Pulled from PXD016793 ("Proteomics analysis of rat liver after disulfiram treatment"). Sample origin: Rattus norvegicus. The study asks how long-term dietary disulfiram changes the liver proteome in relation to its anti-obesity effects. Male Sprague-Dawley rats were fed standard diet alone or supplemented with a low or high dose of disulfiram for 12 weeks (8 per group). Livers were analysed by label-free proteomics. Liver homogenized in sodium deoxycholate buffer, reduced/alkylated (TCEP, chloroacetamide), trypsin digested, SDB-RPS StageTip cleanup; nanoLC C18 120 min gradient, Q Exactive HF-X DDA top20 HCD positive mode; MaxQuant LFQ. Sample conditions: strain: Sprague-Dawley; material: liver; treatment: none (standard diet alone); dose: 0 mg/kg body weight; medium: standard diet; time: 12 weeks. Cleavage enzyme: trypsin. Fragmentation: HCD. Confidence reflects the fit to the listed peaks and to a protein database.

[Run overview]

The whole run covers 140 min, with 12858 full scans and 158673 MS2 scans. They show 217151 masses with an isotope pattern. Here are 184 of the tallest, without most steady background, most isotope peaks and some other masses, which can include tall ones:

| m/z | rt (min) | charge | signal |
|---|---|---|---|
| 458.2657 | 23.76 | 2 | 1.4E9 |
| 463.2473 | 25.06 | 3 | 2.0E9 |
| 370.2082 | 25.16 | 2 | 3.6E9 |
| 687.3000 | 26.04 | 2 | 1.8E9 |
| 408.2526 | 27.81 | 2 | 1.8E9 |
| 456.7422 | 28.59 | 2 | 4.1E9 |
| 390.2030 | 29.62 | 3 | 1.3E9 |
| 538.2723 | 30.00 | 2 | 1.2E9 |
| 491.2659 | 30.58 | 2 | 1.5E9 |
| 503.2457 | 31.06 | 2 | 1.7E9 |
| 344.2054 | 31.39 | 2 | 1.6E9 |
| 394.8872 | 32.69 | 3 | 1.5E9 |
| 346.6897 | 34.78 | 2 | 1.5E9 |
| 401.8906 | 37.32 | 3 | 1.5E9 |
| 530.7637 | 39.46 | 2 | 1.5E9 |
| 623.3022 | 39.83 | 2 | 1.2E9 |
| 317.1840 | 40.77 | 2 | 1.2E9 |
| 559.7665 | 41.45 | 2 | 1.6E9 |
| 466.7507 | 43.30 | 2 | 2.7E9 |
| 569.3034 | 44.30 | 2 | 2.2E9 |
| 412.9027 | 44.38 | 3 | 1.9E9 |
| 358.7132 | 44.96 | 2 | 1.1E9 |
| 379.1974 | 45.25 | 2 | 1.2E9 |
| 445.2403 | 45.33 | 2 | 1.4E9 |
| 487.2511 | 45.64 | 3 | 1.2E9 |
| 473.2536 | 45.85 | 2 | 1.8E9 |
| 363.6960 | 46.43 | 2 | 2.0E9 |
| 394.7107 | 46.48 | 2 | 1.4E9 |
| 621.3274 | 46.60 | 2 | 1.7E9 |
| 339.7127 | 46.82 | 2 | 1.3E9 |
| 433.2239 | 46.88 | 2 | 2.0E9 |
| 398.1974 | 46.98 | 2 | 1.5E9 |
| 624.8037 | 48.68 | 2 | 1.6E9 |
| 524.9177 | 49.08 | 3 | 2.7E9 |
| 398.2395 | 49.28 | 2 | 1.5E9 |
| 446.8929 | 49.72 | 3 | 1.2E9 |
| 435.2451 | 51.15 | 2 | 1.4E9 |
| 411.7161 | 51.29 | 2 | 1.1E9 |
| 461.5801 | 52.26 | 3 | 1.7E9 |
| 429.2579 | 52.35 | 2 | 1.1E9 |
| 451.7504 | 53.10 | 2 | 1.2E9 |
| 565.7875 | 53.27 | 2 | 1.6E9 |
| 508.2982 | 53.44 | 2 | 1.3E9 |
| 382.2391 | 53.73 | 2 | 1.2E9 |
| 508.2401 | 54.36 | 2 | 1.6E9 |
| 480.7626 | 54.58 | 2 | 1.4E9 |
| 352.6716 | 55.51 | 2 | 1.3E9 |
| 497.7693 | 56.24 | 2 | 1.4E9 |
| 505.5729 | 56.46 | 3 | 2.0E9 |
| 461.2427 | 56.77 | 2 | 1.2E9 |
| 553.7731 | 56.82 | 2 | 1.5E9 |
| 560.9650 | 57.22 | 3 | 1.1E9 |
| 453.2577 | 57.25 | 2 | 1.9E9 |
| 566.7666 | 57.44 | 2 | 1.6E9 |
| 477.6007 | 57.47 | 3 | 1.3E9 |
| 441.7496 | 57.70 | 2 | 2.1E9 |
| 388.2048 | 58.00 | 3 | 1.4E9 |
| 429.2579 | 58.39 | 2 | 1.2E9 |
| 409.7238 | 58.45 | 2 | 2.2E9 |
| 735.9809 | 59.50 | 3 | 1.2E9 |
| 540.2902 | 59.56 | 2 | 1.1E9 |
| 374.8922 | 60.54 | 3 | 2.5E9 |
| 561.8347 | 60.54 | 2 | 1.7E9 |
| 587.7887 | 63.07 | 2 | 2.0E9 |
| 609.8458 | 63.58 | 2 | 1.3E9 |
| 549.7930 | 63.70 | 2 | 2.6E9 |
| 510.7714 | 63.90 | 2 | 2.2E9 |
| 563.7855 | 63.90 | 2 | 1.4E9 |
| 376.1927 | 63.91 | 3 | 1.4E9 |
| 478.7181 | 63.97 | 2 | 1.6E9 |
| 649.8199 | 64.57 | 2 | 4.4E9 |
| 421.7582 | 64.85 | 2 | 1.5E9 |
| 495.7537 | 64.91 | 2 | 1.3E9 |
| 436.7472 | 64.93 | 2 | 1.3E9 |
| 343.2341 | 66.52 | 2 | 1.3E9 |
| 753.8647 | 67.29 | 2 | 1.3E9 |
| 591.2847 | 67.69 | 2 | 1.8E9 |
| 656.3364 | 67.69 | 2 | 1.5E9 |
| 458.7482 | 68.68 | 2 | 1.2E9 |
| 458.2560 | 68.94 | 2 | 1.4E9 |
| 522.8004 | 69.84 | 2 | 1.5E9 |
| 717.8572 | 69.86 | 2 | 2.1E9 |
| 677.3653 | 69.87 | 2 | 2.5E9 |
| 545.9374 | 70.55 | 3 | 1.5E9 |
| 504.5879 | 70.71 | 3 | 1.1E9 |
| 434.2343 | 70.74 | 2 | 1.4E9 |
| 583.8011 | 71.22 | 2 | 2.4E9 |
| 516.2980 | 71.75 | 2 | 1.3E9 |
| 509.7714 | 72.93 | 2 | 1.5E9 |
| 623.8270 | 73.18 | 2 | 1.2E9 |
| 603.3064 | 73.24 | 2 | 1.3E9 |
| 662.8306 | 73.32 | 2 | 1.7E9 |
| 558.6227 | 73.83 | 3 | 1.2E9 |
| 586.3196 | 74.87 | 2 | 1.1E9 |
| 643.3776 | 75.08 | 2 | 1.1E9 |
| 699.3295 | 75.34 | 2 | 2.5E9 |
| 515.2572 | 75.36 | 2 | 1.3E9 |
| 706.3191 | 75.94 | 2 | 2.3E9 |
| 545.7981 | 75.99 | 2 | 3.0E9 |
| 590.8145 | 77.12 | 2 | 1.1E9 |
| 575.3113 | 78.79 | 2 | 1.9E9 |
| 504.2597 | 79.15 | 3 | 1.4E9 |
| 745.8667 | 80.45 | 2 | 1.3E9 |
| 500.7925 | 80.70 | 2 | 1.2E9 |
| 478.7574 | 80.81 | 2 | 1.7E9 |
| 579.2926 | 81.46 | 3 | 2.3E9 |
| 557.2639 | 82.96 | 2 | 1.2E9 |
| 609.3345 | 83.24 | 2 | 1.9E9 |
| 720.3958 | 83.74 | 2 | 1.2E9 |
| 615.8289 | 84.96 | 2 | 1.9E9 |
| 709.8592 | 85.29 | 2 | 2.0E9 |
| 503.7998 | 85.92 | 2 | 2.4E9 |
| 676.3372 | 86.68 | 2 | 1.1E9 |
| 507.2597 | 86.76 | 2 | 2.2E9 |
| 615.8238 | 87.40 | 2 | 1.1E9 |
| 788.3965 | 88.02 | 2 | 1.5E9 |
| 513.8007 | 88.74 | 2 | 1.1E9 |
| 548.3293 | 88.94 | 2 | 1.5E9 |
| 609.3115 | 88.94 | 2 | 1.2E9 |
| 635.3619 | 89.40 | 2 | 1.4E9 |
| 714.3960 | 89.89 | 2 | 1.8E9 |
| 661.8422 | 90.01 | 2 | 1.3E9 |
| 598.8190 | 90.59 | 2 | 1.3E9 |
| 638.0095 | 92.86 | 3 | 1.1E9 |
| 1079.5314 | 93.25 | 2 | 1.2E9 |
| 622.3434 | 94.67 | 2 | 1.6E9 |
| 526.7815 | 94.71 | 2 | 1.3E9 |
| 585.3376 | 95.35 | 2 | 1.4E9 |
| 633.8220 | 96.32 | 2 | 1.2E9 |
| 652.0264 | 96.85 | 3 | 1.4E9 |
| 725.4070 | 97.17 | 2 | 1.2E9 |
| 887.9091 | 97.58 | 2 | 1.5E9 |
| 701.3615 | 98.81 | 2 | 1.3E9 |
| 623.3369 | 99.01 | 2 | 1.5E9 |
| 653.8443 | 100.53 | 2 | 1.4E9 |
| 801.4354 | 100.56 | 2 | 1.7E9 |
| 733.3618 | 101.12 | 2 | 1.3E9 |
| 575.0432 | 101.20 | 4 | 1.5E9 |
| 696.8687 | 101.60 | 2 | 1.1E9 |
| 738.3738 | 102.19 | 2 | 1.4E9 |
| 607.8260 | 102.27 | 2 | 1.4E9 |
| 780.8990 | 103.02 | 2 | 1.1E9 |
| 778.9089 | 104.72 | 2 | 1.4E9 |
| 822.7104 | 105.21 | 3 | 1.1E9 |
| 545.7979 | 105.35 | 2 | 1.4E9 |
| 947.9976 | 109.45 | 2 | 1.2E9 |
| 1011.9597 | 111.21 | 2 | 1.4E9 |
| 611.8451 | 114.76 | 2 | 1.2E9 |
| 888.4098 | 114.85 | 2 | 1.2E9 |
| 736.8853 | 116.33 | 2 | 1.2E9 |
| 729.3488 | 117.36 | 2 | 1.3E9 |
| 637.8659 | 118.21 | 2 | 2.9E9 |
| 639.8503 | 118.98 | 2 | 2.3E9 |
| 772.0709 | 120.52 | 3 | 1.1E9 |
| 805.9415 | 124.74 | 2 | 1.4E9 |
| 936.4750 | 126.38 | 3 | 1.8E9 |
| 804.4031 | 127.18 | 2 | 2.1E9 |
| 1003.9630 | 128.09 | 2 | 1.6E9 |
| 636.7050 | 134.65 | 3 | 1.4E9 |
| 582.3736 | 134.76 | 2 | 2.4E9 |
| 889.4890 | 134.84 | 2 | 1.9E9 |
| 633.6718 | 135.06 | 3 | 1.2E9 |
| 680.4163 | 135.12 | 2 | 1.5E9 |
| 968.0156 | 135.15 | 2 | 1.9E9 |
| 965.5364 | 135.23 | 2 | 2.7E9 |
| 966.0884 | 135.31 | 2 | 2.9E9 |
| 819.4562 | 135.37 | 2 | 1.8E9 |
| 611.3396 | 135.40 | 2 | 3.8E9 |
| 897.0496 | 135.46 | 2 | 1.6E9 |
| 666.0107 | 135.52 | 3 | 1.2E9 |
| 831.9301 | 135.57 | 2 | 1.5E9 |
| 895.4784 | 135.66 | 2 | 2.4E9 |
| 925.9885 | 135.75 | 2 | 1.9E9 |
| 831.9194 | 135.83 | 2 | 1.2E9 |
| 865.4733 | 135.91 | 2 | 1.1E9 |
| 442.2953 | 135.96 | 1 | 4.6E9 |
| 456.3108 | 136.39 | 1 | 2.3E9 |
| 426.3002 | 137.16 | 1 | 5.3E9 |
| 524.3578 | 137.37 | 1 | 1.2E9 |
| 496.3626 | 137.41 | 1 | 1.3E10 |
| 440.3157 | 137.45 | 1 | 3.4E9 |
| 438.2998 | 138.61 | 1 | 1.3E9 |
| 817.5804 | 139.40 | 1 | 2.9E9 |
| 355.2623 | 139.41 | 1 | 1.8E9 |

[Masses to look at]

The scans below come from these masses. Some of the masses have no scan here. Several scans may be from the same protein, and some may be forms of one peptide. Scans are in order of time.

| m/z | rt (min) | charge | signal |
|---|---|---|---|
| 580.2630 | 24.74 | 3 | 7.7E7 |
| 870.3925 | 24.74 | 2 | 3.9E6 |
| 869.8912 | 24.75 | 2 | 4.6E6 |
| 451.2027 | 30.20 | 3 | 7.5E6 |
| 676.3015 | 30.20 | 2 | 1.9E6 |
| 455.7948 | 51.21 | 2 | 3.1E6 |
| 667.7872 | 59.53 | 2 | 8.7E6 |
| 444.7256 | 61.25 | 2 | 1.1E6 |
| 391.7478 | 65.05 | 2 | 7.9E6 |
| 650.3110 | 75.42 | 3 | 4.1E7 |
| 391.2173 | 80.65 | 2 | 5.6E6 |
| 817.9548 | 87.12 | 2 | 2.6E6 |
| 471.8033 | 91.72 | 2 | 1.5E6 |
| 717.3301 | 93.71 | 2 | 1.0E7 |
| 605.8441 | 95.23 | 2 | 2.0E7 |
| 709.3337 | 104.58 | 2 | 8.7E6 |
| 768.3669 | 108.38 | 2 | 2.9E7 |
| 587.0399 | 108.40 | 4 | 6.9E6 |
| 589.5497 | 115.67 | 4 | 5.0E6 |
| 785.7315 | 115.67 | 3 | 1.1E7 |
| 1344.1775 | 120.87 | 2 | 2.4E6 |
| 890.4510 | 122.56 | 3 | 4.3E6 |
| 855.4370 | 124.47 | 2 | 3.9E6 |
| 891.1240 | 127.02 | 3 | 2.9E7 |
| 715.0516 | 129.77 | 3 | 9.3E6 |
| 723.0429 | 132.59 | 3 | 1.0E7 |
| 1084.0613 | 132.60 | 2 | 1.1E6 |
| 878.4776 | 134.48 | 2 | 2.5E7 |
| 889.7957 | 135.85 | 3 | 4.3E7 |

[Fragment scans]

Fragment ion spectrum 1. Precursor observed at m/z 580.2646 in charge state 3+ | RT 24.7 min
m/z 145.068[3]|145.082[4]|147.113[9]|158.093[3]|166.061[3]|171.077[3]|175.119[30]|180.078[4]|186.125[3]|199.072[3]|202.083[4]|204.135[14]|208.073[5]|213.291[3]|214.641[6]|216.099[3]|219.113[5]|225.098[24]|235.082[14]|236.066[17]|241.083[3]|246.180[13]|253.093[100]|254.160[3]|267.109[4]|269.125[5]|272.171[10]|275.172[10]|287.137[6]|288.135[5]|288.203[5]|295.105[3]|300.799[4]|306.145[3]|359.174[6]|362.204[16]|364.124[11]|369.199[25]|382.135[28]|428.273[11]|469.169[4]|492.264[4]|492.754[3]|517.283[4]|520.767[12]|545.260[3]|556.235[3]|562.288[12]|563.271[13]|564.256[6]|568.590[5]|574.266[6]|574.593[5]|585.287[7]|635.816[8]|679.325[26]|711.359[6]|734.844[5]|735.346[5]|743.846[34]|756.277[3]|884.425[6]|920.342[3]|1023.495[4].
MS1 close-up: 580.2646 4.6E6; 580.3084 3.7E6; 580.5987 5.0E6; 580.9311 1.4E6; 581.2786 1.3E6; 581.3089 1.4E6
ID: DHESTEGPGTGQDRPR
Estimated confidence: secure, 99%
From: Sterol 26-hydroxylase, mitochondrial (Cyp27a1, P17178)
Assignments:
m/z 158.09: y1-NH3+
m/z 175.12: y1+
m/z 214.64: y3++
m/z 216.10: int GTG
m/z 225.10: a2+
m/z 235.08: b2-H2O+
m/z 253.09: b2+
m/z 254.16: y2-H2O+
m/z 267.11: int HE
m/z 269.13: int TGQ-H2O
m/z 272.17: y2+
m/z 287.14: int TGQ
m/z 364.12: b3-H2O+
m/z 382.14: b3+
m/z 428.27: y3+
m/z 469.17: b4+
m/z 520.77: y10++
m/z 556.24: int PGTGQD
m/z 574.27: p-H2O+++
m/z 574.59: p-NH3+++
m/z 585.29: y11++
m/z 635.82: y12++
m/z 679.33: y13++
m/z 711.36: y6-NH3+
m/z 734.84: y14-H2O++
m/z 735.35: y14-NH3++
m/z 743.85: y14++
m/z 756.28: b7+
m/z 1023.50: y10-NH3+

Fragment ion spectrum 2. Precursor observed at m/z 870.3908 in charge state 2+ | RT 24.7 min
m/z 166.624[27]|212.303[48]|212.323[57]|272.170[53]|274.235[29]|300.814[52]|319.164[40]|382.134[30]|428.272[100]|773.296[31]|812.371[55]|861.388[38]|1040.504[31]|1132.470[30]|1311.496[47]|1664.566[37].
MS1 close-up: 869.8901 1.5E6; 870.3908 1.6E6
ID: DHESTEGPGTGQDRPR as its M+1 isotope
Estimated confidence: probable, 90%
From: Sterol 26-hydroxylase, mitochondrial (Cyp27a1, P17178)
Assignments:
m/z 272.17: y2+
m/z 382.13: b3+
m/z 428.27: y3+
m/z 812.37: y15++
m/z 1040.50: y10+
m/z 1311.50: b13+

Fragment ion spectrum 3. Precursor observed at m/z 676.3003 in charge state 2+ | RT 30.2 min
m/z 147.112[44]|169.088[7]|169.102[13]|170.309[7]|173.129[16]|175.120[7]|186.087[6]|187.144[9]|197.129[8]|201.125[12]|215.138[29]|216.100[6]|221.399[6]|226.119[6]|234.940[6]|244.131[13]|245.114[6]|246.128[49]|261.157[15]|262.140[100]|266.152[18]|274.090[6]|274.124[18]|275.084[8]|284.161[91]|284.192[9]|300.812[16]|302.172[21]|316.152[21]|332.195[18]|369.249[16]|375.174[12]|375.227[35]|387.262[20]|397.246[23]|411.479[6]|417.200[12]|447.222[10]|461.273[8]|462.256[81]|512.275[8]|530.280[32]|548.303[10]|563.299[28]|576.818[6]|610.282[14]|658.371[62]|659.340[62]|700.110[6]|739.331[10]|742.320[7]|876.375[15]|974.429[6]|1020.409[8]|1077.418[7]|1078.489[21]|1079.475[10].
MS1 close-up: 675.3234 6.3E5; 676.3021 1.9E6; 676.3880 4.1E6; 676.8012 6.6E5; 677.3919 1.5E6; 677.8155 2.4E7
ID: C(+57.02)LTTHEYDGQK
Estimated confidence: secure, 99%
From: Flavin reductase (NADPH) (Blvrb, A0A8I5ZUN1)
Assignments:
m/z 147.11: y1+
m/z 246.13: a2+
m/z 274.12: b2+
m/z 332.20: y3+
m/z 375.17: b3+
m/z 447.22: y4+
m/z 610.28: y5+
m/z 739.33: y6+
m/z 742.32: b6+
m/z 876.38: y7+
m/z 1020.41: b8+
m/z 1077.42: b9+
m/z 1078.49: y9+

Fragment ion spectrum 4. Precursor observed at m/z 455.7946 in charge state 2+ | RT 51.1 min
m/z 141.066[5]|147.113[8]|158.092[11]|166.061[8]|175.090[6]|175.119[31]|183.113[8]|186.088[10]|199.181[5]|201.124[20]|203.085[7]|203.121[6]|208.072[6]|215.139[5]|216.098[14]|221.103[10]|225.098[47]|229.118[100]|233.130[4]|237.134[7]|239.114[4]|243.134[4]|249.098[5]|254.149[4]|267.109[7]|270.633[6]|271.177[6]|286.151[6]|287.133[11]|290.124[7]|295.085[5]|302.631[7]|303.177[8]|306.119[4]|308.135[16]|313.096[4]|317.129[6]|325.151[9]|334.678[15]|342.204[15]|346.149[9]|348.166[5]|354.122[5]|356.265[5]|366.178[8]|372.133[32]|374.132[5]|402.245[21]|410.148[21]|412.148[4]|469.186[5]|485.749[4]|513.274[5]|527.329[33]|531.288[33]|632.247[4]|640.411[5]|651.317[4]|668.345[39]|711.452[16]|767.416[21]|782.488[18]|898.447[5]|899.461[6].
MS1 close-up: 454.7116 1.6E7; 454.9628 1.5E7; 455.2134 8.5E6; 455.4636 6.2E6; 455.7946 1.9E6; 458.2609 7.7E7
ID: KAAIPAALR
Estimated confidence: secure, 99%
From: Sterol 26-hydroxylase, mitochondrial (Cyp27a1, P17178)
Assignments:
m/z 158.09: y1-NH3+
m/z 175.12: y1+
m/z 183.11: b2-NH3+
m/z 254.15: b3-NH3+
m/z 271.18: b3+
m/z 527.33: y5+
m/z 640.41: y6+
m/z 711.45: y7+
m/z 782.49: y8+

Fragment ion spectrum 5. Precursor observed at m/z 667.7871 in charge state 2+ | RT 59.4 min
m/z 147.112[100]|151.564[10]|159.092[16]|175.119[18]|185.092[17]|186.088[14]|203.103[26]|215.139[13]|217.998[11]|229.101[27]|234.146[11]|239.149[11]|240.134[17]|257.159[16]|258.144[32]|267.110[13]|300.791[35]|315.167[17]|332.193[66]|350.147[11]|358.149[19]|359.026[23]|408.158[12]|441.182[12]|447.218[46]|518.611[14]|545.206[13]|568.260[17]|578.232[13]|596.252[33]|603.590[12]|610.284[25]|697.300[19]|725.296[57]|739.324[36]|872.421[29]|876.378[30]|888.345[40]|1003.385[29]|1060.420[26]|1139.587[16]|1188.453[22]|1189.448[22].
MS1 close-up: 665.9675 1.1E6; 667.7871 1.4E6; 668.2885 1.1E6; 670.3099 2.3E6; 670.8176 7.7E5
Compared with scan 3, this peptide measures about 17.03 Da lighter. The peaks in common include scan 3's y1+, y3+, y4+, y5+, y6+ and y7+. Moved by the same mass: scan 3's b3+ to 358.15, b6+ to 725.30, b8+ to 1003.39.
ID: C(+39.99)LTTHEYDGQK
Estimated confidence: favoured, 70%
Could also be: anything else - outside chance, 30%
From: Flavin reductase (NADPH) (Blvrb, A0A8I5ZUN1), if the peptide is right
Assignments:
m/z 147.11: y1+
m/z 185.09: int TT-H2O
m/z 186.09: int GQ
m/z 203.10: int TT
m/z 215.14: int LT
m/z 229.10: a2+
m/z 257.16: y2-H2O+
m/z 258.14: y2-NH3+
m/z 267.11: int HE
m/z 315.17: y3-NH3+
m/z 332.19: y3+
m/z 358.15: b3+
m/z 441.18: b4-H2O+
m/z 447.22: y4+
m/z 578.23: b5-H2O+
m/z 596.25: b5+
m/z 610.28: y5+
m/z 697.30: a6+
m/z 725.30: b6+
m/z 739.32: y6+
m/z 876.38: y7+
m/z 888.35: b7+
m/z 1003.39: b8+
m/z 1060.42: b9+
m/z 1188.45: b10+
m/z 1189.45: b10+ M+1

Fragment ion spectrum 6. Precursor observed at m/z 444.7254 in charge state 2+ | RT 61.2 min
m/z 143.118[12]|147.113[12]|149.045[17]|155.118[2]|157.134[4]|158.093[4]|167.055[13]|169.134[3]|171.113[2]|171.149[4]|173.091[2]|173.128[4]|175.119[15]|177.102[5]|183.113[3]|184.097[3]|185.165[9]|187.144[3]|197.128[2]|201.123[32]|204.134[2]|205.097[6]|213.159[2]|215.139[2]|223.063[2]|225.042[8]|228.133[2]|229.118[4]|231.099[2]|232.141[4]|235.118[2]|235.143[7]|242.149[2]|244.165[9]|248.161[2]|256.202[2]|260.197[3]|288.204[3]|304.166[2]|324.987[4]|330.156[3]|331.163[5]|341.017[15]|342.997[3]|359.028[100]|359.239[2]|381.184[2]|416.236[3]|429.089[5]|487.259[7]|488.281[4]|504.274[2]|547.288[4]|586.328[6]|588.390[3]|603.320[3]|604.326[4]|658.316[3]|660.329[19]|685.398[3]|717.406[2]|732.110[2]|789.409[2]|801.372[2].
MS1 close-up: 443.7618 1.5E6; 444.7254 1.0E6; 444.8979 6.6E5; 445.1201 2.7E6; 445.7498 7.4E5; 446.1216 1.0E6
ID: DLGDELAR
Estimated confidence: probable, 95%
From: Misato mitochondrial distribution and morphology regulator 1 (Msto1, A0A8I6AIT8)
Assignments:
m/z 158.09: y1-NH3+
m/z 175.12: y1+
m/z 201.12: a2+
m/z 229.12: b2+
m/z 359.24: y3+
m/z 488.28: y4+
m/z 660.33: y6+

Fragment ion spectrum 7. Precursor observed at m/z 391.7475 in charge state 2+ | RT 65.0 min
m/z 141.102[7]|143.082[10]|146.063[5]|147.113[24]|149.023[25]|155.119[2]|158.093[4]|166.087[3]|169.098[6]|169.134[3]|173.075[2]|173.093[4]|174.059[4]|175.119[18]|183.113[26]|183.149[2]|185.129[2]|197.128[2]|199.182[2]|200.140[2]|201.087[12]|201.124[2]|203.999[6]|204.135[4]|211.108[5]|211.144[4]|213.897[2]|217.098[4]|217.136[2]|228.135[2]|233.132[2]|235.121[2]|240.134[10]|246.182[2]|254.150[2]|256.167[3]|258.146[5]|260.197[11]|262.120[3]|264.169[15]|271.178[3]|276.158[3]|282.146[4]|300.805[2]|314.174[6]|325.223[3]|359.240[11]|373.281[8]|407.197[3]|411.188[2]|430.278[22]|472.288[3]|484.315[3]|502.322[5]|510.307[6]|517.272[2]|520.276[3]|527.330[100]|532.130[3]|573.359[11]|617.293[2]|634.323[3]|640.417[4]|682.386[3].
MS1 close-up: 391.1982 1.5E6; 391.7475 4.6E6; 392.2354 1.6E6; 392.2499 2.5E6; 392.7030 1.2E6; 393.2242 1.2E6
Compared with scan 4, this peptide measures about 128.09 Da lighter. The peaks in common include scan 4's y1+, y5+ and y6+. Moved by the same mass: scan 4's b3+ to 143.08 (b2+ here).
ID: AAIPAALR
Estimated confidence: probable, 95%
From: Sterol 26-hydroxylase, mitochondrial (Cyp27a1, P17178)
Assignments:
m/z 141.10: int PA-CO
m/z 143.08: b2+
m/z 158.09: y1-NH3+
m/z 169.10: int PA
m/z 175.12: y1+
m/z 183.15: int IP-CO
m/z 185.13: int AI
m/z 211.14: int IP
m/z 240.13: int PAA
m/z 256.17: b3+
m/z 264.17: y5++
m/z 271.18: y2-NH3+
m/z 359.24: y3+
m/z 430.28: y4+
m/z 510.31: y5-NH3+
m/z 527.33: y5+
m/z 640.42: y6+

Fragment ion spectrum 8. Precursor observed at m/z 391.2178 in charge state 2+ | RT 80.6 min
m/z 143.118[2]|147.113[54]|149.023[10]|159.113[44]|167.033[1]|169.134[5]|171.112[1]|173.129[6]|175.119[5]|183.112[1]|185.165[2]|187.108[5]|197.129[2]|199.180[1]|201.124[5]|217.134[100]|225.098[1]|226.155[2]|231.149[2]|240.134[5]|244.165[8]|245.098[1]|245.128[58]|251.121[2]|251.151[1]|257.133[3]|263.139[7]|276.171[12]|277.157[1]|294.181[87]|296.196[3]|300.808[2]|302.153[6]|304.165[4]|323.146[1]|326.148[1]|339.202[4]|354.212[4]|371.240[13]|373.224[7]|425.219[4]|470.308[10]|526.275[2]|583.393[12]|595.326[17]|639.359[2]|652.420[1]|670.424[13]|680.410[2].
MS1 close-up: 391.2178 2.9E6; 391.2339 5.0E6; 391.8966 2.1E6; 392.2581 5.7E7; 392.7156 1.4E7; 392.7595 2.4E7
ID: SVGLMFK
Estimated confidence: probable, 90%
From: Sterol 26-hydroxylase, mitochondrial (Cyp27a1, P17178)
Assignments:
m/z 147.11: y1+
m/z 159.11: a2+
m/z 187.11: b2+
m/z 276.17: y2-H2O+
m/z 277.16: y2-NH3+
m/z 294.18: y2+
m/z 302.15: int GLM
m/z 339.20: b4-H2O+
m/z 425.22: y3+
m/z 595.33: y5+

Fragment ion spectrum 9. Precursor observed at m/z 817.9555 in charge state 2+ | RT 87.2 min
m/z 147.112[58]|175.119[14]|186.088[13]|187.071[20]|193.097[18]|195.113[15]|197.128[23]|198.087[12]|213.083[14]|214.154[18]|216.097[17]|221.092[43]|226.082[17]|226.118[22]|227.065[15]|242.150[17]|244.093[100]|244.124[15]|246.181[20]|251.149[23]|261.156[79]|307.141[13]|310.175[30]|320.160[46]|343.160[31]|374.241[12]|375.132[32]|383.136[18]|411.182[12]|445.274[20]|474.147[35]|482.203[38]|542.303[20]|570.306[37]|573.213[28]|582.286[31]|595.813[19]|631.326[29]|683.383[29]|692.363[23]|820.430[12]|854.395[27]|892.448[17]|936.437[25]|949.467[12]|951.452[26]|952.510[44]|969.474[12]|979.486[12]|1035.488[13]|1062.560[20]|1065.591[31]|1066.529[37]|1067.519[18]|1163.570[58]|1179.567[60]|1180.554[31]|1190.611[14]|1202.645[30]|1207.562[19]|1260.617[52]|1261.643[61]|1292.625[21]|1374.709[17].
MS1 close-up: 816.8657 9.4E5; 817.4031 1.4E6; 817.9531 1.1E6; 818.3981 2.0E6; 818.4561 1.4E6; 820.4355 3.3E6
ID: GYVLHLHELQALNK
Estimated confidence: secure, 99%
From: Sterol 26-hydroxylase, mitochondrial (Cyp27a1, P17178)
Assignments:
m/z 147.11: y1+
m/z 193.10: a2+
m/z 221.09: b2+
m/z 244.12: y2-NH3+
m/z 261.16: y2+
m/z 320.16: b3+
m/z 374.24: y3+
m/z 445.27: y4+
m/z 542.30: a5+
m/z 570.31: b5+
m/z 595.81: b10++
m/z 631.33: b11++
m/z 683.38: b6+
m/z 820.43: b7+
m/z 949.47: b8+
m/z 952.51: y8+
m/z 1062.56: b9+
m/z 1065.59: y9+
m/z 1190.61: b10+
m/z 1202.65: y10+
m/z 1261.64: b11+

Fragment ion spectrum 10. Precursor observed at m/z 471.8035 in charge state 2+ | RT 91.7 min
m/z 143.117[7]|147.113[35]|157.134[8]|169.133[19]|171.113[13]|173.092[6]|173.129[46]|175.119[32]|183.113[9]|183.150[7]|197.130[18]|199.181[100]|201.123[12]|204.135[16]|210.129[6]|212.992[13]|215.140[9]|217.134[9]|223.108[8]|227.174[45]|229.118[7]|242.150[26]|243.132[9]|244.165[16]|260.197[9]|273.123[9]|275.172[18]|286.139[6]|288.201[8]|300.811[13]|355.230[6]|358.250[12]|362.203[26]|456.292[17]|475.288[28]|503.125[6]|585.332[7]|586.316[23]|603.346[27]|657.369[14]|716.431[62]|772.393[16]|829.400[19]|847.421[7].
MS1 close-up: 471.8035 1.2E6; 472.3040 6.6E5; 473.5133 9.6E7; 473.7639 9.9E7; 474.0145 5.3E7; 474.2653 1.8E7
ID: LLIQLSAGK
Estimated confidence: secure, 99%
From: Trafficking protein particle complex subunit 6B (Trappc6b, D3ZES2)
Assignments:
m/z 147.11: y1+
m/z 173.09: y4-NH3++
m/z 173.13: int LS-CO
m/z 183.11: int LS-H2O
m/z 199.18: a2+
m/z 201.12: int LS
m/z 204.14: y2+
m/z 227.17: b2+
m/z 242.15: int IQ
m/z 275.17: y3+
m/z 362.20: y4+
m/z 475.29: y5+
m/z 585.33: y6-H2O+
m/z 586.32: y6-NH3+
m/z 603.35: y6+
m/z 716.43: y7+

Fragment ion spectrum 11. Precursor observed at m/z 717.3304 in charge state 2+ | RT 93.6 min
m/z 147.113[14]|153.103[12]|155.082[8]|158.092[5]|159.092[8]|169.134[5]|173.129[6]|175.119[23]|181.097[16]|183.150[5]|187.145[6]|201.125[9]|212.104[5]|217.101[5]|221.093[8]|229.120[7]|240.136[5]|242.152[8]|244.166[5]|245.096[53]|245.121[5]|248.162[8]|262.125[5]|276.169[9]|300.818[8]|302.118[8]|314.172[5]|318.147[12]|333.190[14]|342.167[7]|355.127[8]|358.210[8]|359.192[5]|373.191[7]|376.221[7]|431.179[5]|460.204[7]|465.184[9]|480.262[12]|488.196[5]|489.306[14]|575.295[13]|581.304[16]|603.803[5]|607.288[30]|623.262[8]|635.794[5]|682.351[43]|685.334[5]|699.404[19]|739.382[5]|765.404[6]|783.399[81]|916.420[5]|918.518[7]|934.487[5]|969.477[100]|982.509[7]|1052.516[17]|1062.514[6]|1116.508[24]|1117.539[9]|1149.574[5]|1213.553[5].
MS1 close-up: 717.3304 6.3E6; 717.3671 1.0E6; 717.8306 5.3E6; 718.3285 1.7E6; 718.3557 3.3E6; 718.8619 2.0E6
ID: YGPM(+15.99)WTTTFGTR
Estimated confidence: secure, 99%
From: Sterol 26-hydroxylase, mitochondrial (Cyp27a1, P17178)
Assignments:
m/z 155.08: int GP
m/z 158.09: y1-NH3+
m/z 159.09: Imm-W
m/z 175.12: y1+
m/z 217.10: int PM(+15.99)-CO
m/z 221.09: b2+
m/z 245.10: int PM(+15.99)
m/z 276.17: y2+
m/z 302.12: int GPM(+15.99)
m/z 318.15: b3+
m/z 333.19: y3+
m/z 465.18: b4+
m/z 480.26: y4+
m/z 488.20: int GPM(+15.99)W
m/z 581.30: y5+
m/z 603.80: y11-CH4SO++
m/z 607.29: y10++
m/z 635.79: y11++
m/z 682.35: y6+
m/z 685.33: p-CH4SO++
m/z 765.40: y7-H2O+
m/z 783.40: y7+
m/z 969.48: y8+
m/z 1052.52: y9-CH4SO+
m/z 1116.51: y9+
m/z 1149.57: y10-CH4SO+
m/z 1213.55: y10+

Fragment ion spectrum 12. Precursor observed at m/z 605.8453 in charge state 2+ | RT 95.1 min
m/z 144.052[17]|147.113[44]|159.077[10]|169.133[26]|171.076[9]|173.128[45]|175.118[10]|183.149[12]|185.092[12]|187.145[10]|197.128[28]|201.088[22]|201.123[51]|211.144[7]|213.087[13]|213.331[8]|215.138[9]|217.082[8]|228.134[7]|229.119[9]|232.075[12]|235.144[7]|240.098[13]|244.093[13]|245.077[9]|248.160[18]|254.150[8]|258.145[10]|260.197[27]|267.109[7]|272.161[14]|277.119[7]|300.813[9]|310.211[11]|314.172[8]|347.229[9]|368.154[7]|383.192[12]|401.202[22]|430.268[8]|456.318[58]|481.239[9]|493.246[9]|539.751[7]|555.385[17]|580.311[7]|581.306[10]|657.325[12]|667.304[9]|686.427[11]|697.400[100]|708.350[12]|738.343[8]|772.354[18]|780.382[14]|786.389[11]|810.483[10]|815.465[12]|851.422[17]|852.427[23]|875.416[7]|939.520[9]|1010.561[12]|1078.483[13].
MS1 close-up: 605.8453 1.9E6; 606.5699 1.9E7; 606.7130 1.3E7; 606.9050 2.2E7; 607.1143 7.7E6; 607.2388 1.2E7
ID: SLAELPGPGTLR
Estimated confidence: probable, 90%
From: Sterol 26-hydroxylase, mitochondrial (Cyp27a1, P17178)
Assignments:
m/z 173.13: a2+
m/z 175.12: y1+
m/z 201.12: b2+
m/z 254.15: b3-H2O+
m/z 272.16: b3+
m/z 314.17: int LAE
m/z 383.19: b4-H2O+
m/z 401.20: b4+
m/z 697.40: y7+
m/z 810.48: y8+
m/z 939.52: y9+
m/z 1010.56: y10+
Probable co-eluting peptide: ITEHVEAAM(+15.99)EMVPVLK, 3+, precursor 604.98. Ions: y1+ 147.11, b2+ 215.14, y2+ 260.20, y4+ 456.32, b4+ 481.24, y5+ 555.39, b5+ 580.31, y6+ 686.43, b7+ 780.38, y7+ 815.47, b8+ 851.42

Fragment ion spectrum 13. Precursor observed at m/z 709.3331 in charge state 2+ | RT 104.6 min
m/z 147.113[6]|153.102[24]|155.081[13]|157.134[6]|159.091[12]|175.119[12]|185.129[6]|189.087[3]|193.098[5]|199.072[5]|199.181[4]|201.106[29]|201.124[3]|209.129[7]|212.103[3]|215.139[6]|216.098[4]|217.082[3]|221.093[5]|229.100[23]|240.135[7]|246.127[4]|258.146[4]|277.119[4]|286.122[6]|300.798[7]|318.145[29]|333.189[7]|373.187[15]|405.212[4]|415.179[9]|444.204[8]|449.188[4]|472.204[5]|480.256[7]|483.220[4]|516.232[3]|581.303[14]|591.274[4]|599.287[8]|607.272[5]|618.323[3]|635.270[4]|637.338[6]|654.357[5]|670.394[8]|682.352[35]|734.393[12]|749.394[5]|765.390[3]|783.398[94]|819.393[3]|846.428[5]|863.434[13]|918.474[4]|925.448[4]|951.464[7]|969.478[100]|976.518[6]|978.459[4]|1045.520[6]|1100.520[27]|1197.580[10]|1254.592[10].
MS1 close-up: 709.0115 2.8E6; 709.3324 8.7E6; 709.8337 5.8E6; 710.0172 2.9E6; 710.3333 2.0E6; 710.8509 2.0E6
Relative to scan 11, this peptide measures about 15.99 Da lighter. Recurring here: that scan's b3+, y1+, y3+, y4+, y5+, y6+, y7+ and y8+. Moved by the same mass, divided by the ion's charge: scan 11's b4+ to 449.19, y9+ to 1100.52, y10+ to 1197.58, y10++ to 599.29.
ID: YGPMWTTTFGTR
Estimated confidence: secure, 99%
From: Sterol 26-hydroxylase, mitochondrial (Cyp27a1, P17178)
Assignments:
m/z 155.08: int GP
m/z 159.09: Imm-W
m/z 175.12: y1+
m/z 193.10: a2+
m/z 201.11: int PM-CO
m/z 221.09: b2+
m/z 229.10: int PM
m/z 286.12: int GPM
m/z 318.15: b3+
m/z 333.19: y3+
m/z 415.18: int PMW
m/z 449.19: b4+
m/z 472.20: int GPMW
m/z 480.26: y4+
m/z 581.30: y5+
m/z 599.29: y10++
m/z 607.27: a5+
m/z 635.27: b5+
m/z 682.35: y6+
m/z 765.39: y7-H2O+
m/z 783.40: y7+
m/z 951.46: y8-H2O+
m/z 969.48: y8+
m/z 1100.52: y9+
m/z 1197.58: y10+
m/z 1254.59: y11+

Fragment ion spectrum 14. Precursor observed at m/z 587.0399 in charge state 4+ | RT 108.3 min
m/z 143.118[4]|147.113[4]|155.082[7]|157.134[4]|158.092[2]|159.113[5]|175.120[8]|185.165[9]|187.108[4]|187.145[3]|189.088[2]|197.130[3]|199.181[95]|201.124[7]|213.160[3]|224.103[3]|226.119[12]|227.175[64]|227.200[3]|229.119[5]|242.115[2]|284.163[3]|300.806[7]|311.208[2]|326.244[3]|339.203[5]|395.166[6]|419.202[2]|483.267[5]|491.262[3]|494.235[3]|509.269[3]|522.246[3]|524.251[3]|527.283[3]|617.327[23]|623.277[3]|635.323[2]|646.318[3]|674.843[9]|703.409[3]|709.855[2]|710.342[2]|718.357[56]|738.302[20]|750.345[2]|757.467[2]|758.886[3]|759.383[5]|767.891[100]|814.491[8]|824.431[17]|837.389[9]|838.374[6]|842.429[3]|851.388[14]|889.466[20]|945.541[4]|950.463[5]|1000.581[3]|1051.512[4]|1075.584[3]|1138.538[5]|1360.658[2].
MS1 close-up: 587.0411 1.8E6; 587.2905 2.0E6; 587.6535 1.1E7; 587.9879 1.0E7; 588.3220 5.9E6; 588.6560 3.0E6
ID: no peptide assigned

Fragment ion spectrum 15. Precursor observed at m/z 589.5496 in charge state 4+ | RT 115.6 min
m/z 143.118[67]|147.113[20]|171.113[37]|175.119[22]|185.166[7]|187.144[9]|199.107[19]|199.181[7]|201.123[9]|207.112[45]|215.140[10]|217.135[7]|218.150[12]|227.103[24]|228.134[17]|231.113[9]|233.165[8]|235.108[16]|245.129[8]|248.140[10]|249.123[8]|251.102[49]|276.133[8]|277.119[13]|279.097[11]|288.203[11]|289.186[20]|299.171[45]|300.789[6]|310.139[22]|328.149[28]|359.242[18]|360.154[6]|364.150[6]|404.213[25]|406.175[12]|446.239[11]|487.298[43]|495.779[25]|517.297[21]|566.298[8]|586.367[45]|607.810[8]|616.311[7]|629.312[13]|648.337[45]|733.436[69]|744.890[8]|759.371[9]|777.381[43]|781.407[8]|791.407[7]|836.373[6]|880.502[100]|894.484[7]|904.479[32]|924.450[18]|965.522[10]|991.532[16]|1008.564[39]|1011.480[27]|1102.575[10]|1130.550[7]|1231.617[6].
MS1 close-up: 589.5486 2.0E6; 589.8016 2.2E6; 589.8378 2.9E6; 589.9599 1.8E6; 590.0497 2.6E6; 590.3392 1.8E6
ID: FKKEEEIPETISFEMLDAAK
Estimated confidence: secure, 99%
From: Protein FAM162A (Fam162a, Q4QQV3)
Assignments:
m/z 147.11: y1+
m/z 201.12: y2-NH3+
m/z 218.15: y2+
m/z 289.19: y3+
m/z 310.14: int PET-H2O
m/z 328.15: int PET
m/z 364.15: int SFE
m/z 404.21: y4+
m/z 517.30: y5+
m/z 616.31: b10++
m/z 648.34: y6+
m/z 759.37: y7-H2O+
m/z 777.38: y7+
m/z 904.48: b7+
m/z 924.45: y8+
m/z 1011.48: y9+
m/z 1231.62: b10+
Probable co-eluting peptide: AVQFFVQALR, 2+, precursor 589.84. Ions: b2+ 171.11, y1+ 175.12, y2+ 288.20, b3+ 299.17, y3+ 359.24, b4+ 446.24, y4+ 487.30, y5+ 586.37, y6+ 733.44, y7+ 880.50, y8+ 1008.56

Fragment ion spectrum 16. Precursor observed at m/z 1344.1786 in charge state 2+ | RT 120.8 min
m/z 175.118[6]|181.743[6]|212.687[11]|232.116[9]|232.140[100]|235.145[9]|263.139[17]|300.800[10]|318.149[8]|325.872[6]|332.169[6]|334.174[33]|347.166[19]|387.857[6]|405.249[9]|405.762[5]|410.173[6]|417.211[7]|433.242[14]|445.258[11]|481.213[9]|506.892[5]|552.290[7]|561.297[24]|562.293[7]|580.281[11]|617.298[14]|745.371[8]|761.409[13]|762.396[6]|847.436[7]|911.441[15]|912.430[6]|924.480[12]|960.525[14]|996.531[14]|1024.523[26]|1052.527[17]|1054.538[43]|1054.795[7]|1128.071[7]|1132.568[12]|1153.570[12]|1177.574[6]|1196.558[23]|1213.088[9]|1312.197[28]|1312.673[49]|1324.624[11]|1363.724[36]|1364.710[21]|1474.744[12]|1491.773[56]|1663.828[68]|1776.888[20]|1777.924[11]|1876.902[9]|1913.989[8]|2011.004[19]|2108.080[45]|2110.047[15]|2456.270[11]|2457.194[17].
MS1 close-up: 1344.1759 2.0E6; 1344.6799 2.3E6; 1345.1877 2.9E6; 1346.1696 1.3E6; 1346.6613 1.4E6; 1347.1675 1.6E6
ID: YVAVM(+15.99)PPHIGDQPLTGAYTVTLDGR
Estimated confidence: secure, 99%
From: Flavin reductase (NADPH) (Blvrb, A0A8I5ZUN1)
Assignments:
m/z 175.12: y1+
m/z 232.14: y2+
m/z 235.15: a2+
m/z 263.14: b2+
m/z 318.15: int AVM(+15.99)
m/z 332.17: int PPH
m/z 334.17: b3+
m/z 347.17: y3+
m/z 405.25: a4+
m/z 433.24: b4+
m/z 561.30: y5+
m/z 580.28: b5+
m/z 617.30: int PPHIGD
m/z 761.41: y7+
m/z 911.44: b8+
m/z 924.48: y8+
m/z 960.53: b9-CH4SO+
m/z 996.53: a9+
m/z 1024.52: b9+
m/z 1052.53: y10+
m/z 1054.54: y20++
m/z 1128.07: y21++
m/z 1132.57: b11-CH4SO+
m/z 1153.57: y11+
m/z 1177.57: y22++
m/z 1196.56: b11+
m/z 1324.62: b12+
m/z 1363.72: y13+
m/z 1474.74: y14-NH3+
m/z 1491.77: y14+
m/z 1663.83: y16+
m/z 1776.89: y17+
m/z 1913.99: y18+
m/z 2011.00: y19+
m/z 2108.08: y20+
m/z 2110.05: b20-NH3+

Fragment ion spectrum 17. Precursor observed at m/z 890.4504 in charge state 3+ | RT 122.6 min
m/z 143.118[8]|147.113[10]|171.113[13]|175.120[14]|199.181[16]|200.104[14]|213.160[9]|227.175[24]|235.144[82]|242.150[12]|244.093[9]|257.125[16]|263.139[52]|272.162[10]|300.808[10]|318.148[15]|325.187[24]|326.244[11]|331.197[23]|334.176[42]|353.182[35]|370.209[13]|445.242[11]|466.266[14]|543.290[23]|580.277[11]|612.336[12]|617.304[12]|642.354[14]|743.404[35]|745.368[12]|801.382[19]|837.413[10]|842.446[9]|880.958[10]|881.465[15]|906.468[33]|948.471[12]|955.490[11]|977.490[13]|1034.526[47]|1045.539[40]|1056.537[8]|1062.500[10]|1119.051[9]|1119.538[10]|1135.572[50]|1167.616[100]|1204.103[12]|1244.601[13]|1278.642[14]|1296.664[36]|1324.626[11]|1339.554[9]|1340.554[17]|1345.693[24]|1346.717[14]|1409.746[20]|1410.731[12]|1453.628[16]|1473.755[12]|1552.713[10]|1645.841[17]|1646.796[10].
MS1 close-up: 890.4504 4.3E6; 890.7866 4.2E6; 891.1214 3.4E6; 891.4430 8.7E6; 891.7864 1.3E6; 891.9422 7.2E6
Relative to scan 16, the neutral mass is about 18.01 Da lighter. Shared peaks include scan 16's b2+, b3+, b5+, b12+ and y1+. Shifted by that mass: scan 16's y5+ to 543.29, y7+ to 743.40, y8+ to 906.47, y10+ to 1034.53, y11+ to 1135.57.
ID: YVAVM(+15.99)PPHIGDQPLTGAYTVTLD(-18.01)GR
Estimated confidence: uncertain, 55%
Could also be: YVAVM(+15.99)PPHIGDQPLTGAYTVT(-18.01)LDGR - outside chance, 30%; anything else - outside chance, 15%
Positional isomers that this scan does not fully resolve.
From: Flavin reductase (NADPH) (Blvrb, A0A8I5ZUN1)
Assignments under the best match:
m/z 143.12: int VA-CO
m/z 171.11: int VA
m/z 175.12: y1+
m/z 235.14: a2+
m/z 244.09: int DQ
m/z 263.14: b2+
m/z 272.16: int LTG
m/z 318.15: int AVM(+15.99)
m/z 334.18: b3+
m/z 543.29: y5+
m/z 580.28: b5+
m/z 617.30: int PPHIGD
m/z 642.35: y6+
m/z 743.40: y7+
m/z 906.47: y8+
m/z 948.47: y18++
m/z 977.49: y9+
m/z 1034.53: y10+
m/z 1045.54: y20++
m/z 1119.05: y21++
m/z 1135.57: y11+
m/z 1204.10: y23++
m/z 1324.63: b12+
m/z 1345.69: y13+
m/z 1473.76: y14+
m/z 1645.84: y16+

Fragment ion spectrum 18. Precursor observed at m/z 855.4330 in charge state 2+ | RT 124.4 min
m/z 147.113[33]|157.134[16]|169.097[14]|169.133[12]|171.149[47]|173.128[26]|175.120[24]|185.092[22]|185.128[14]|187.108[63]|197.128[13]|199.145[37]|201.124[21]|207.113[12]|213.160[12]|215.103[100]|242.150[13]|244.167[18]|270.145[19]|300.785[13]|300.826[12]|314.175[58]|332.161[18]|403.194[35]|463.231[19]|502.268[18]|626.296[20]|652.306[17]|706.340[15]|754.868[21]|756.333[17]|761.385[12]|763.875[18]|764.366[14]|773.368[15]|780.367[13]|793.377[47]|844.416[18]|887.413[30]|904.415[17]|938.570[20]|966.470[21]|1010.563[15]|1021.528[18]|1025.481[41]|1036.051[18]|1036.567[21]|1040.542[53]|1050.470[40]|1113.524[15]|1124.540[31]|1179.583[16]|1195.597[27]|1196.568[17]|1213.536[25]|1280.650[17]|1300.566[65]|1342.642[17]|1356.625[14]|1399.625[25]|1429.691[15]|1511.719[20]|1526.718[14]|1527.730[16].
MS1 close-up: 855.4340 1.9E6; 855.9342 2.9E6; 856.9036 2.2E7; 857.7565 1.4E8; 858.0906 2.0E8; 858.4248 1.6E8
ID: VVAC(+57.02)TSAFLLW(+15.99)DPSK
Estimated confidence: outside chance, 35%
Could also be: anything else - favoured, 65%
From: Flavin reductase (NADPH) (Blvrb, A0A8I5ZUN1), if the peptide is right
Assignments:
m/z 147.11: y1+
m/z 171.15: a2+
m/z 199.15: b2+
m/z 314.18: y3-NH3+
m/z 502.27: y8-H2O++
m/z 761.39: y6+
m/z 1021.53: y8+
m/z 1179.58: y10+
m/z 1280.65: y11+
m/z 1511.72: y13+

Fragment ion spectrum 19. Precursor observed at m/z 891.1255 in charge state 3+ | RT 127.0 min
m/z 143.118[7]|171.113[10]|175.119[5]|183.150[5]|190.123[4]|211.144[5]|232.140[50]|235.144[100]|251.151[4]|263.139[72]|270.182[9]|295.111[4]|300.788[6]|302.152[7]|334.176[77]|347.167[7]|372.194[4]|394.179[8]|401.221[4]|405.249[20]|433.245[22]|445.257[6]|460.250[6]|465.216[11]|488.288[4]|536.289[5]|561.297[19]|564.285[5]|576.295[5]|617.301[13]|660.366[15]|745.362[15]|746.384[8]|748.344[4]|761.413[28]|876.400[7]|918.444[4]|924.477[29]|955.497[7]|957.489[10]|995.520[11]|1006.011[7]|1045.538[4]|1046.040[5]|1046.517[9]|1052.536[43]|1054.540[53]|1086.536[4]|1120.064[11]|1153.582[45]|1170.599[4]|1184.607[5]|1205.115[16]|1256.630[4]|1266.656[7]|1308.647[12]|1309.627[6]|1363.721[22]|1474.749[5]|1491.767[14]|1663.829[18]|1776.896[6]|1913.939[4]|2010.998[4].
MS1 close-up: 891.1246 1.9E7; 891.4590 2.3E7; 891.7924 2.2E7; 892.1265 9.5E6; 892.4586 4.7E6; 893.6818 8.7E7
Against scan 16, the neutral mass is about 15.99 Da lighter. Recurring here: that scan's y8+, y10+, y11+, y13+, y14+, y16+, y17+ and y20++. Shifted by that mass, divided by the ion's charge: that scan's b5+ to 564.29, b12+ to 1308.65, y21++ to 1120.06.
ID: YVAVMPPHIGDQPLTGAYTVTLDGR
Estimated confidence: secure, 99%
From: Flavin reductase (NADPH) (Blvrb, A0A8I5ZUN1)
Assignments:
m/z 143.12: int VA-CO
m/z 171.11: int VA
m/z 175.12: y1+
m/z 183.15: int PL-CO
m/z 211.14: int PL
m/z 232.14: y2+
m/z 235.14: a2+
m/z 251.15: int HI
m/z 263.14: b2+
m/z 270.18: int VAV
m/z 302.15: int AVM
m/z 334.18: b3+
m/z 347.17: y3+
m/z 401.22: int VAVM
m/z 405.25: a4+
m/z 433.25: b4+
m/z 445.26: int PPHI
m/z 460.25: y4+
m/z 536.29: a5+
m/z 561.30: y5+
m/z 564.29: b5+
m/z 617.30: int PPHIGD
m/z 660.37: y6+
m/z 746.38: y14++
m/z 761.41: y7+
m/z 924.48: y8+
m/z 957.49: y18++
m/z 995.52: y9+
m/z 1006.01: y19++
m/z 1045.54: y20-H2O++
m/z 1046.04: y20-H2O++ M+1
m/z 1052.54: y10+
m/z 1054.54: y20++
m/z 1120.06: y21++
m/z 1153.58: y11+
m/z 1205.12: y23++
m/z 1266.66: y12+
m/z 1308.65: b12+
m/z 1363.72: y13+
m/z 1474.75: y14-NH3+
m/z 1491.77: y14+
m/z 1663.83: y16+
m/z 1776.90: y17+

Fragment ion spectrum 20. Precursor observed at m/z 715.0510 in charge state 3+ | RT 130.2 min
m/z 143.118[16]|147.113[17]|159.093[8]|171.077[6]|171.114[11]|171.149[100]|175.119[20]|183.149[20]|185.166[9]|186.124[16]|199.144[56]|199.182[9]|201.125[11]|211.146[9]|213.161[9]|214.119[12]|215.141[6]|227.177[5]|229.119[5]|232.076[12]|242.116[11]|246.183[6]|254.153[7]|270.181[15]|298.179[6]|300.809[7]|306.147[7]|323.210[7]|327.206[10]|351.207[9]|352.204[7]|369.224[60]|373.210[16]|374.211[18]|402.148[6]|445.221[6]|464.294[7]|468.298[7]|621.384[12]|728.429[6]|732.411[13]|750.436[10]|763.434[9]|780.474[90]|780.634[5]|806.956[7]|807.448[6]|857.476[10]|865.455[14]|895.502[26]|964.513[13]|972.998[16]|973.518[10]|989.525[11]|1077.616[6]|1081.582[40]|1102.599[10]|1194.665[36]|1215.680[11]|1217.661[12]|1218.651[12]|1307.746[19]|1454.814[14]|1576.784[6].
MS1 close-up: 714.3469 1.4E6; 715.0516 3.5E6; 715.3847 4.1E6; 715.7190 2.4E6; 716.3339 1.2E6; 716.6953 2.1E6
ID: VVAC(+57.02)TSAFLLWDPSKVPPR
Estimated confidence: secure, 99%
From: Flavin reductase (NADPH) (Blvrb, A0A8I5ZUN1)
Assignments:
m/z 143.12: int VA-CO
m/z 159.09: Imm-W
m/z 171.11: int VA
m/z 171.15: a2+
m/z 175.12: y1+
m/z 199.14: b2+
m/z 199.18: int LL-CO
m/z 227.18: int LL
m/z 232.08: int AC(+57.02)
m/z 270.18: b3+
m/z 306.15: int SAF
m/z 352.20: y3-NH3+
m/z 369.22: y3+
m/z 468.30: y4+
m/z 763.43: y13++
m/z 780.47: y7+
m/z 806.96: y14++
m/z 857.48: y15++
m/z 895.50: y8+
m/z 973.00: y17++
m/z 1081.58: y9+
m/z 1194.67: y10+
m/z 1307.75: y11+
m/z 1454.81: y12+

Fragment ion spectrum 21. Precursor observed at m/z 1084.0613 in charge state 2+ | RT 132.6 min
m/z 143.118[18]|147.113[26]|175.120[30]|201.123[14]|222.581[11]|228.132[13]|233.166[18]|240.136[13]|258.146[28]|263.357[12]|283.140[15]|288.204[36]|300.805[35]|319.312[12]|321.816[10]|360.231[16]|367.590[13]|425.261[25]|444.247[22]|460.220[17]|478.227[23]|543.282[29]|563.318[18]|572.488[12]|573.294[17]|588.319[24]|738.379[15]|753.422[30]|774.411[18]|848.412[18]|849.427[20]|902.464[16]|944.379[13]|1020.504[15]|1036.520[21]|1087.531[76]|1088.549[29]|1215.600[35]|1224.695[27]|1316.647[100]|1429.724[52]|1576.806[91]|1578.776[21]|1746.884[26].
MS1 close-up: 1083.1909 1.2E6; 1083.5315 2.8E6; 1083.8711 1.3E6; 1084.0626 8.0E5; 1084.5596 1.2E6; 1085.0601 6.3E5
ID: GLSYGIFITQGQQWYHLR
Estimated confidence: secure, 99%
From: Sterol 26-hydroxylase, mitochondrial (Cyp27a1, P17178)
Assignments:
m/z 143.12: a2+
m/z 175.12: y1+
m/z 201.12: int LS
m/z 240.14: b3-H2O+
m/z 258.15: b3+
m/z 288.20: y2+
m/z 425.26: y3+
m/z 460.22: b5-H2O+
m/z 478.23: b5+
m/z 573.29: b6-H2O+
m/z 588.32: y4+
m/z 738.38: b7+
m/z 774.41: y5+
m/z 902.46: y6+
m/z 1087.53: y8+
m/z 1215.60: y9+
m/z 1316.65: y10+
m/z 1429.72: y11+
m/z 1576.81: y12+
m/z 1746.88: y14+

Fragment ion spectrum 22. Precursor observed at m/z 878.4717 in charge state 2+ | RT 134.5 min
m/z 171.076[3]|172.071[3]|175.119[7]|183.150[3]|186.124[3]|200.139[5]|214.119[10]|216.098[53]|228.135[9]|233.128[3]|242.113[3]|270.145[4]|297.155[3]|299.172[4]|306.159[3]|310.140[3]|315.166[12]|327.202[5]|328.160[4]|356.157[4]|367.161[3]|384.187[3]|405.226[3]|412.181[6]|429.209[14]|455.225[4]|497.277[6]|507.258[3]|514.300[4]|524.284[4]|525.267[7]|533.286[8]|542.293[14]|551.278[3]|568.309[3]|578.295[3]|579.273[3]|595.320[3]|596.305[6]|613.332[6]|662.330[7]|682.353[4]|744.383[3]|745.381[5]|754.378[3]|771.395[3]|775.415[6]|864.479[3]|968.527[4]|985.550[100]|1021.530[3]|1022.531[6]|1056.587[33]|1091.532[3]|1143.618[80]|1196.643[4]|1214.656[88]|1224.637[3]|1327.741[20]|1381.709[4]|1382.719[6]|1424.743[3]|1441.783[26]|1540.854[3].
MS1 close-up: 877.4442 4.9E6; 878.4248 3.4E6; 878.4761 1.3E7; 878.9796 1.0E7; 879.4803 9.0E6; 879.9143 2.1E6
ID: TNVNLASAPLLEQVMR
Estimated confidence: secure, 99%
From: Sterol 26-hydroxylase, mitochondrial (Cyp27a1, P17178)
Assignments:
m/z 175.12: y1+
m/z 186.12: int NV-CO
m/z 200.14: int NL-CO
m/z 214.12: int NV
m/z 216.10: b2+
m/z 228.14: int NL
m/z 297.16: b3-H2O+
m/z 299.17: int NLA
m/z 306.16: y2+
m/z 315.17: b3+
m/z 327.20: int VNL
m/z 328.16: int NVN
m/z 405.23: y3+
m/z 412.18: b4-NH3+
m/z 429.21: b4+
m/z 514.30: a5+
m/z 524.28: b5-H2O+
m/z 525.27: b5-NH3+
m/z 533.29: y4+
m/z 542.29: b5+
m/z 595.32: b6-H2O+
m/z 596.31: b6-NH3+
m/z 613.33: b6+
m/z 662.33: y5+
m/z 682.35: b7-H2O+
m/z 754.38: b8-NH3+
m/z 771.40: b8+
m/z 775.42: y6+
m/z 968.53: y8-NH3+
m/z 985.55: y8+
m/z 1056.59: y9+
m/z 1143.62: y10+
m/z 1196.64: y11-H2O+
m/z 1214.66: y11+
m/z 1327.74: y12+
m/z 1441.78: y13+
m/z 1540.85: y14+

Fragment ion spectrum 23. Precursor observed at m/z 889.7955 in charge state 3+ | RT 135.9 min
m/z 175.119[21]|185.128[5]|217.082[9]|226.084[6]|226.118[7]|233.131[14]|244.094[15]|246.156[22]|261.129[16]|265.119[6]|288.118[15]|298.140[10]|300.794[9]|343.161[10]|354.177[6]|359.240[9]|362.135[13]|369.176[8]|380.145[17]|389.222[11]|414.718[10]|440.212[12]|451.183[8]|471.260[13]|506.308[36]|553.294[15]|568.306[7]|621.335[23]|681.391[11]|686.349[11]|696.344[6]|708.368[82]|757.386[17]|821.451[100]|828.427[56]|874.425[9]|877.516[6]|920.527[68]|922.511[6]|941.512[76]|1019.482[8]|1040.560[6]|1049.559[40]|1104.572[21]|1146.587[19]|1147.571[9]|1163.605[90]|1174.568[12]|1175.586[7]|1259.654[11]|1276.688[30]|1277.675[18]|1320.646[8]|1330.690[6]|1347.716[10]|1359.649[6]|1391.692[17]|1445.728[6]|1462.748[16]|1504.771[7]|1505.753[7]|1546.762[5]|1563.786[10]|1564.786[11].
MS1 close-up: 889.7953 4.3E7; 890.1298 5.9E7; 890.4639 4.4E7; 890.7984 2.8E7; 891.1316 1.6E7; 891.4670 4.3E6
ID: M(+15.99)LKPAEAALYTDALNEVISDFIAR
Estimated confidence: secure, 99%
From: Sterol 26-hydroxylase, mitochondrial (Cyp27a1, P17178)
Assignments:
m/z 175.12: y1+
m/z 185.13: int AL
m/z 217.08: int TD
m/z 226.08: int NE-H2O
m/z 233.13: a2+
m/z 244.09: int NE
m/z 246.16: y2+
m/z 261.13: b2+
m/z 265.12: int YT
m/z 288.12: int TDA
m/z 298.14: int PAE
m/z 343.16: int NEV
m/z 359.24: y3+
m/z 362.14: int YTD-H2O
m/z 369.18: int PAEA
m/z 380.15: int YTD
m/z 389.22: b3+
m/z 414.72: b8++
m/z 440.21: int PAEAA
m/z 451.18: int YTDA
m/z 471.26: b9++
m/z 506.31: y4+
m/z 553.29: int PAEAAL
m/z 621.34: y5+
m/z 686.35: b6+
m/z 696.34: b13++
m/z 708.37: y6+
m/z 757.39: b7+
m/z 821.45: y7+
m/z 828.43: b8+
m/z 874.43: b16++
m/z 877.52: b9-CH4SO+
m/z 920.53: y8+
m/z 941.51: b9+
m/z 1049.56: y9+
m/z 1104.57: b10+
m/z 1146.59: y10-NH3+
m/z 1163.61: y10+
m/z 1259.65: y11-NH3+
m/z 1276.69: y11+
m/z 1320.65: b12+
m/z 1330.69: y12-NH3+
m/z 1347.72: y12+
m/z 1391.69: b13+
m/z 1445.73: y13-NH3+
m/z 1462.75: y13+
m/z 1504.77: b14+
m/z 1546.76: y14-NH3+
m/z 1563.79: y14+
m/z 1564.79: y14+ M+1

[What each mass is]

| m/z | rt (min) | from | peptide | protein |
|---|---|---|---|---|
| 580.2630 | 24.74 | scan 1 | DHESTEGPGTGQDRPR | Cyp27a1 |
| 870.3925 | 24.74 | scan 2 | DHESTEGPGTGQDRPR as its M+1 isotope | Cyp27a1 |
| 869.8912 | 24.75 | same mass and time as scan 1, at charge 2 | DHESTEGPGTGQDRPR | Cyp27a1 |
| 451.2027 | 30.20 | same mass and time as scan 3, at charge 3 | C(+57.02)LTTHEYDGQK | Blvrb |
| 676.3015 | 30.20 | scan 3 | C(+57.02)LTTHEYDGQK | Blvrb |
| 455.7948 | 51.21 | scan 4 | KAAIPAALR | Cyp27a1 |
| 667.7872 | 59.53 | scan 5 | C(+39.99)LTTHEYDGQK (uncertain) | Blvrb, if the peptide is right |
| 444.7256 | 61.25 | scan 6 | DLGDELAR | Msto1 |
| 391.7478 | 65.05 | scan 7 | AAIPAALR | Cyp27a1 |
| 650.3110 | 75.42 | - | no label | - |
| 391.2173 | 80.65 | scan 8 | SVGLMFK | Cyp27a1 |
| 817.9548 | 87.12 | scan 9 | GYVLHLHELQALNK | Cyp27a1 |
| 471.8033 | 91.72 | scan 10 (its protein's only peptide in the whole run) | LLIQLSAGK | Trappc6b (rests on one peptide) |
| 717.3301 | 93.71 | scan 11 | YGPM(+15.99)WTTTFGTR | Cyp27a1 |
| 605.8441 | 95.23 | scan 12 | SLAELPGPGTLR | Cyp27a1 |
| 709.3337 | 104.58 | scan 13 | YGPMWTTTFGTR | Cyp27a1 |
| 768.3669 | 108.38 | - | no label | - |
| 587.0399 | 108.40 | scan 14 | no label | - |
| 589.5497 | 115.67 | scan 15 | FKKEEEIPETISFEMLDAAK | Fam162a |
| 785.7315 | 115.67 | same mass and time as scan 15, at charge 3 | FKKEEEIPETISFEMLDAAK | Fam162a |
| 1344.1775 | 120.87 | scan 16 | YVAVM(+15.99)PPHIGDQPLTGAYTVTLDGR | Blvrb |
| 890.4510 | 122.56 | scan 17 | YVAVM(+15.99)PPHIGDQPLTGAYTVTLD(-18.01)GR (site uncertain) | Blvrb |
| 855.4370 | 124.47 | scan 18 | VVAC(+57.02)TSAFLLW(+15.99)DPSK (only a guess) | Blvrb, if the peptide is right |
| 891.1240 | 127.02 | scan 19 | YVAVMPPHIGDQPLTGAYTVTLDGR | Blvrb |
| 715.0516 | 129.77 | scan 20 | VVAC(+57.02)TSAFLLWDPSKVPPR | Blvrb |
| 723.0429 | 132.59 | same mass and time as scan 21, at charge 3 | GLSYGIFITQGQQWYHLR | Cyp27a1 |
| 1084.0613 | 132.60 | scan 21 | GLSYGIFITQGQQWYHLR | Cyp27a1 |
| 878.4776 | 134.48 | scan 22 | TNVNLASAPLLEQVMR | Cyp27a1 |
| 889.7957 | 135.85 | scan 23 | M(+15.99)LKPAEAALYTDALNEVISDFIAR | Cyp27a1 |

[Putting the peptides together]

- Scans 1, 2, 4, 7, 8, 9, 11, 12, 13, 21, 22 and 23: 10 peptides of Sterol 26-hydroxylase, mitochondrial (Cyp27a1, P17178). These scans cover residues 31-55, 58-69, 78-91, 94-121, 143-160, 167-190 and 245-251 of its 533 residues.
- Scans 3, 16, 17, 19 and 20: 3 peptides of Flavin reductase (NADPH) (Blvrb, A0A8I5ZUN1). These scans cover residues 106-124, 146-170 and 188-198 of its 216 residues. Scans 5 and 18 may belong here too.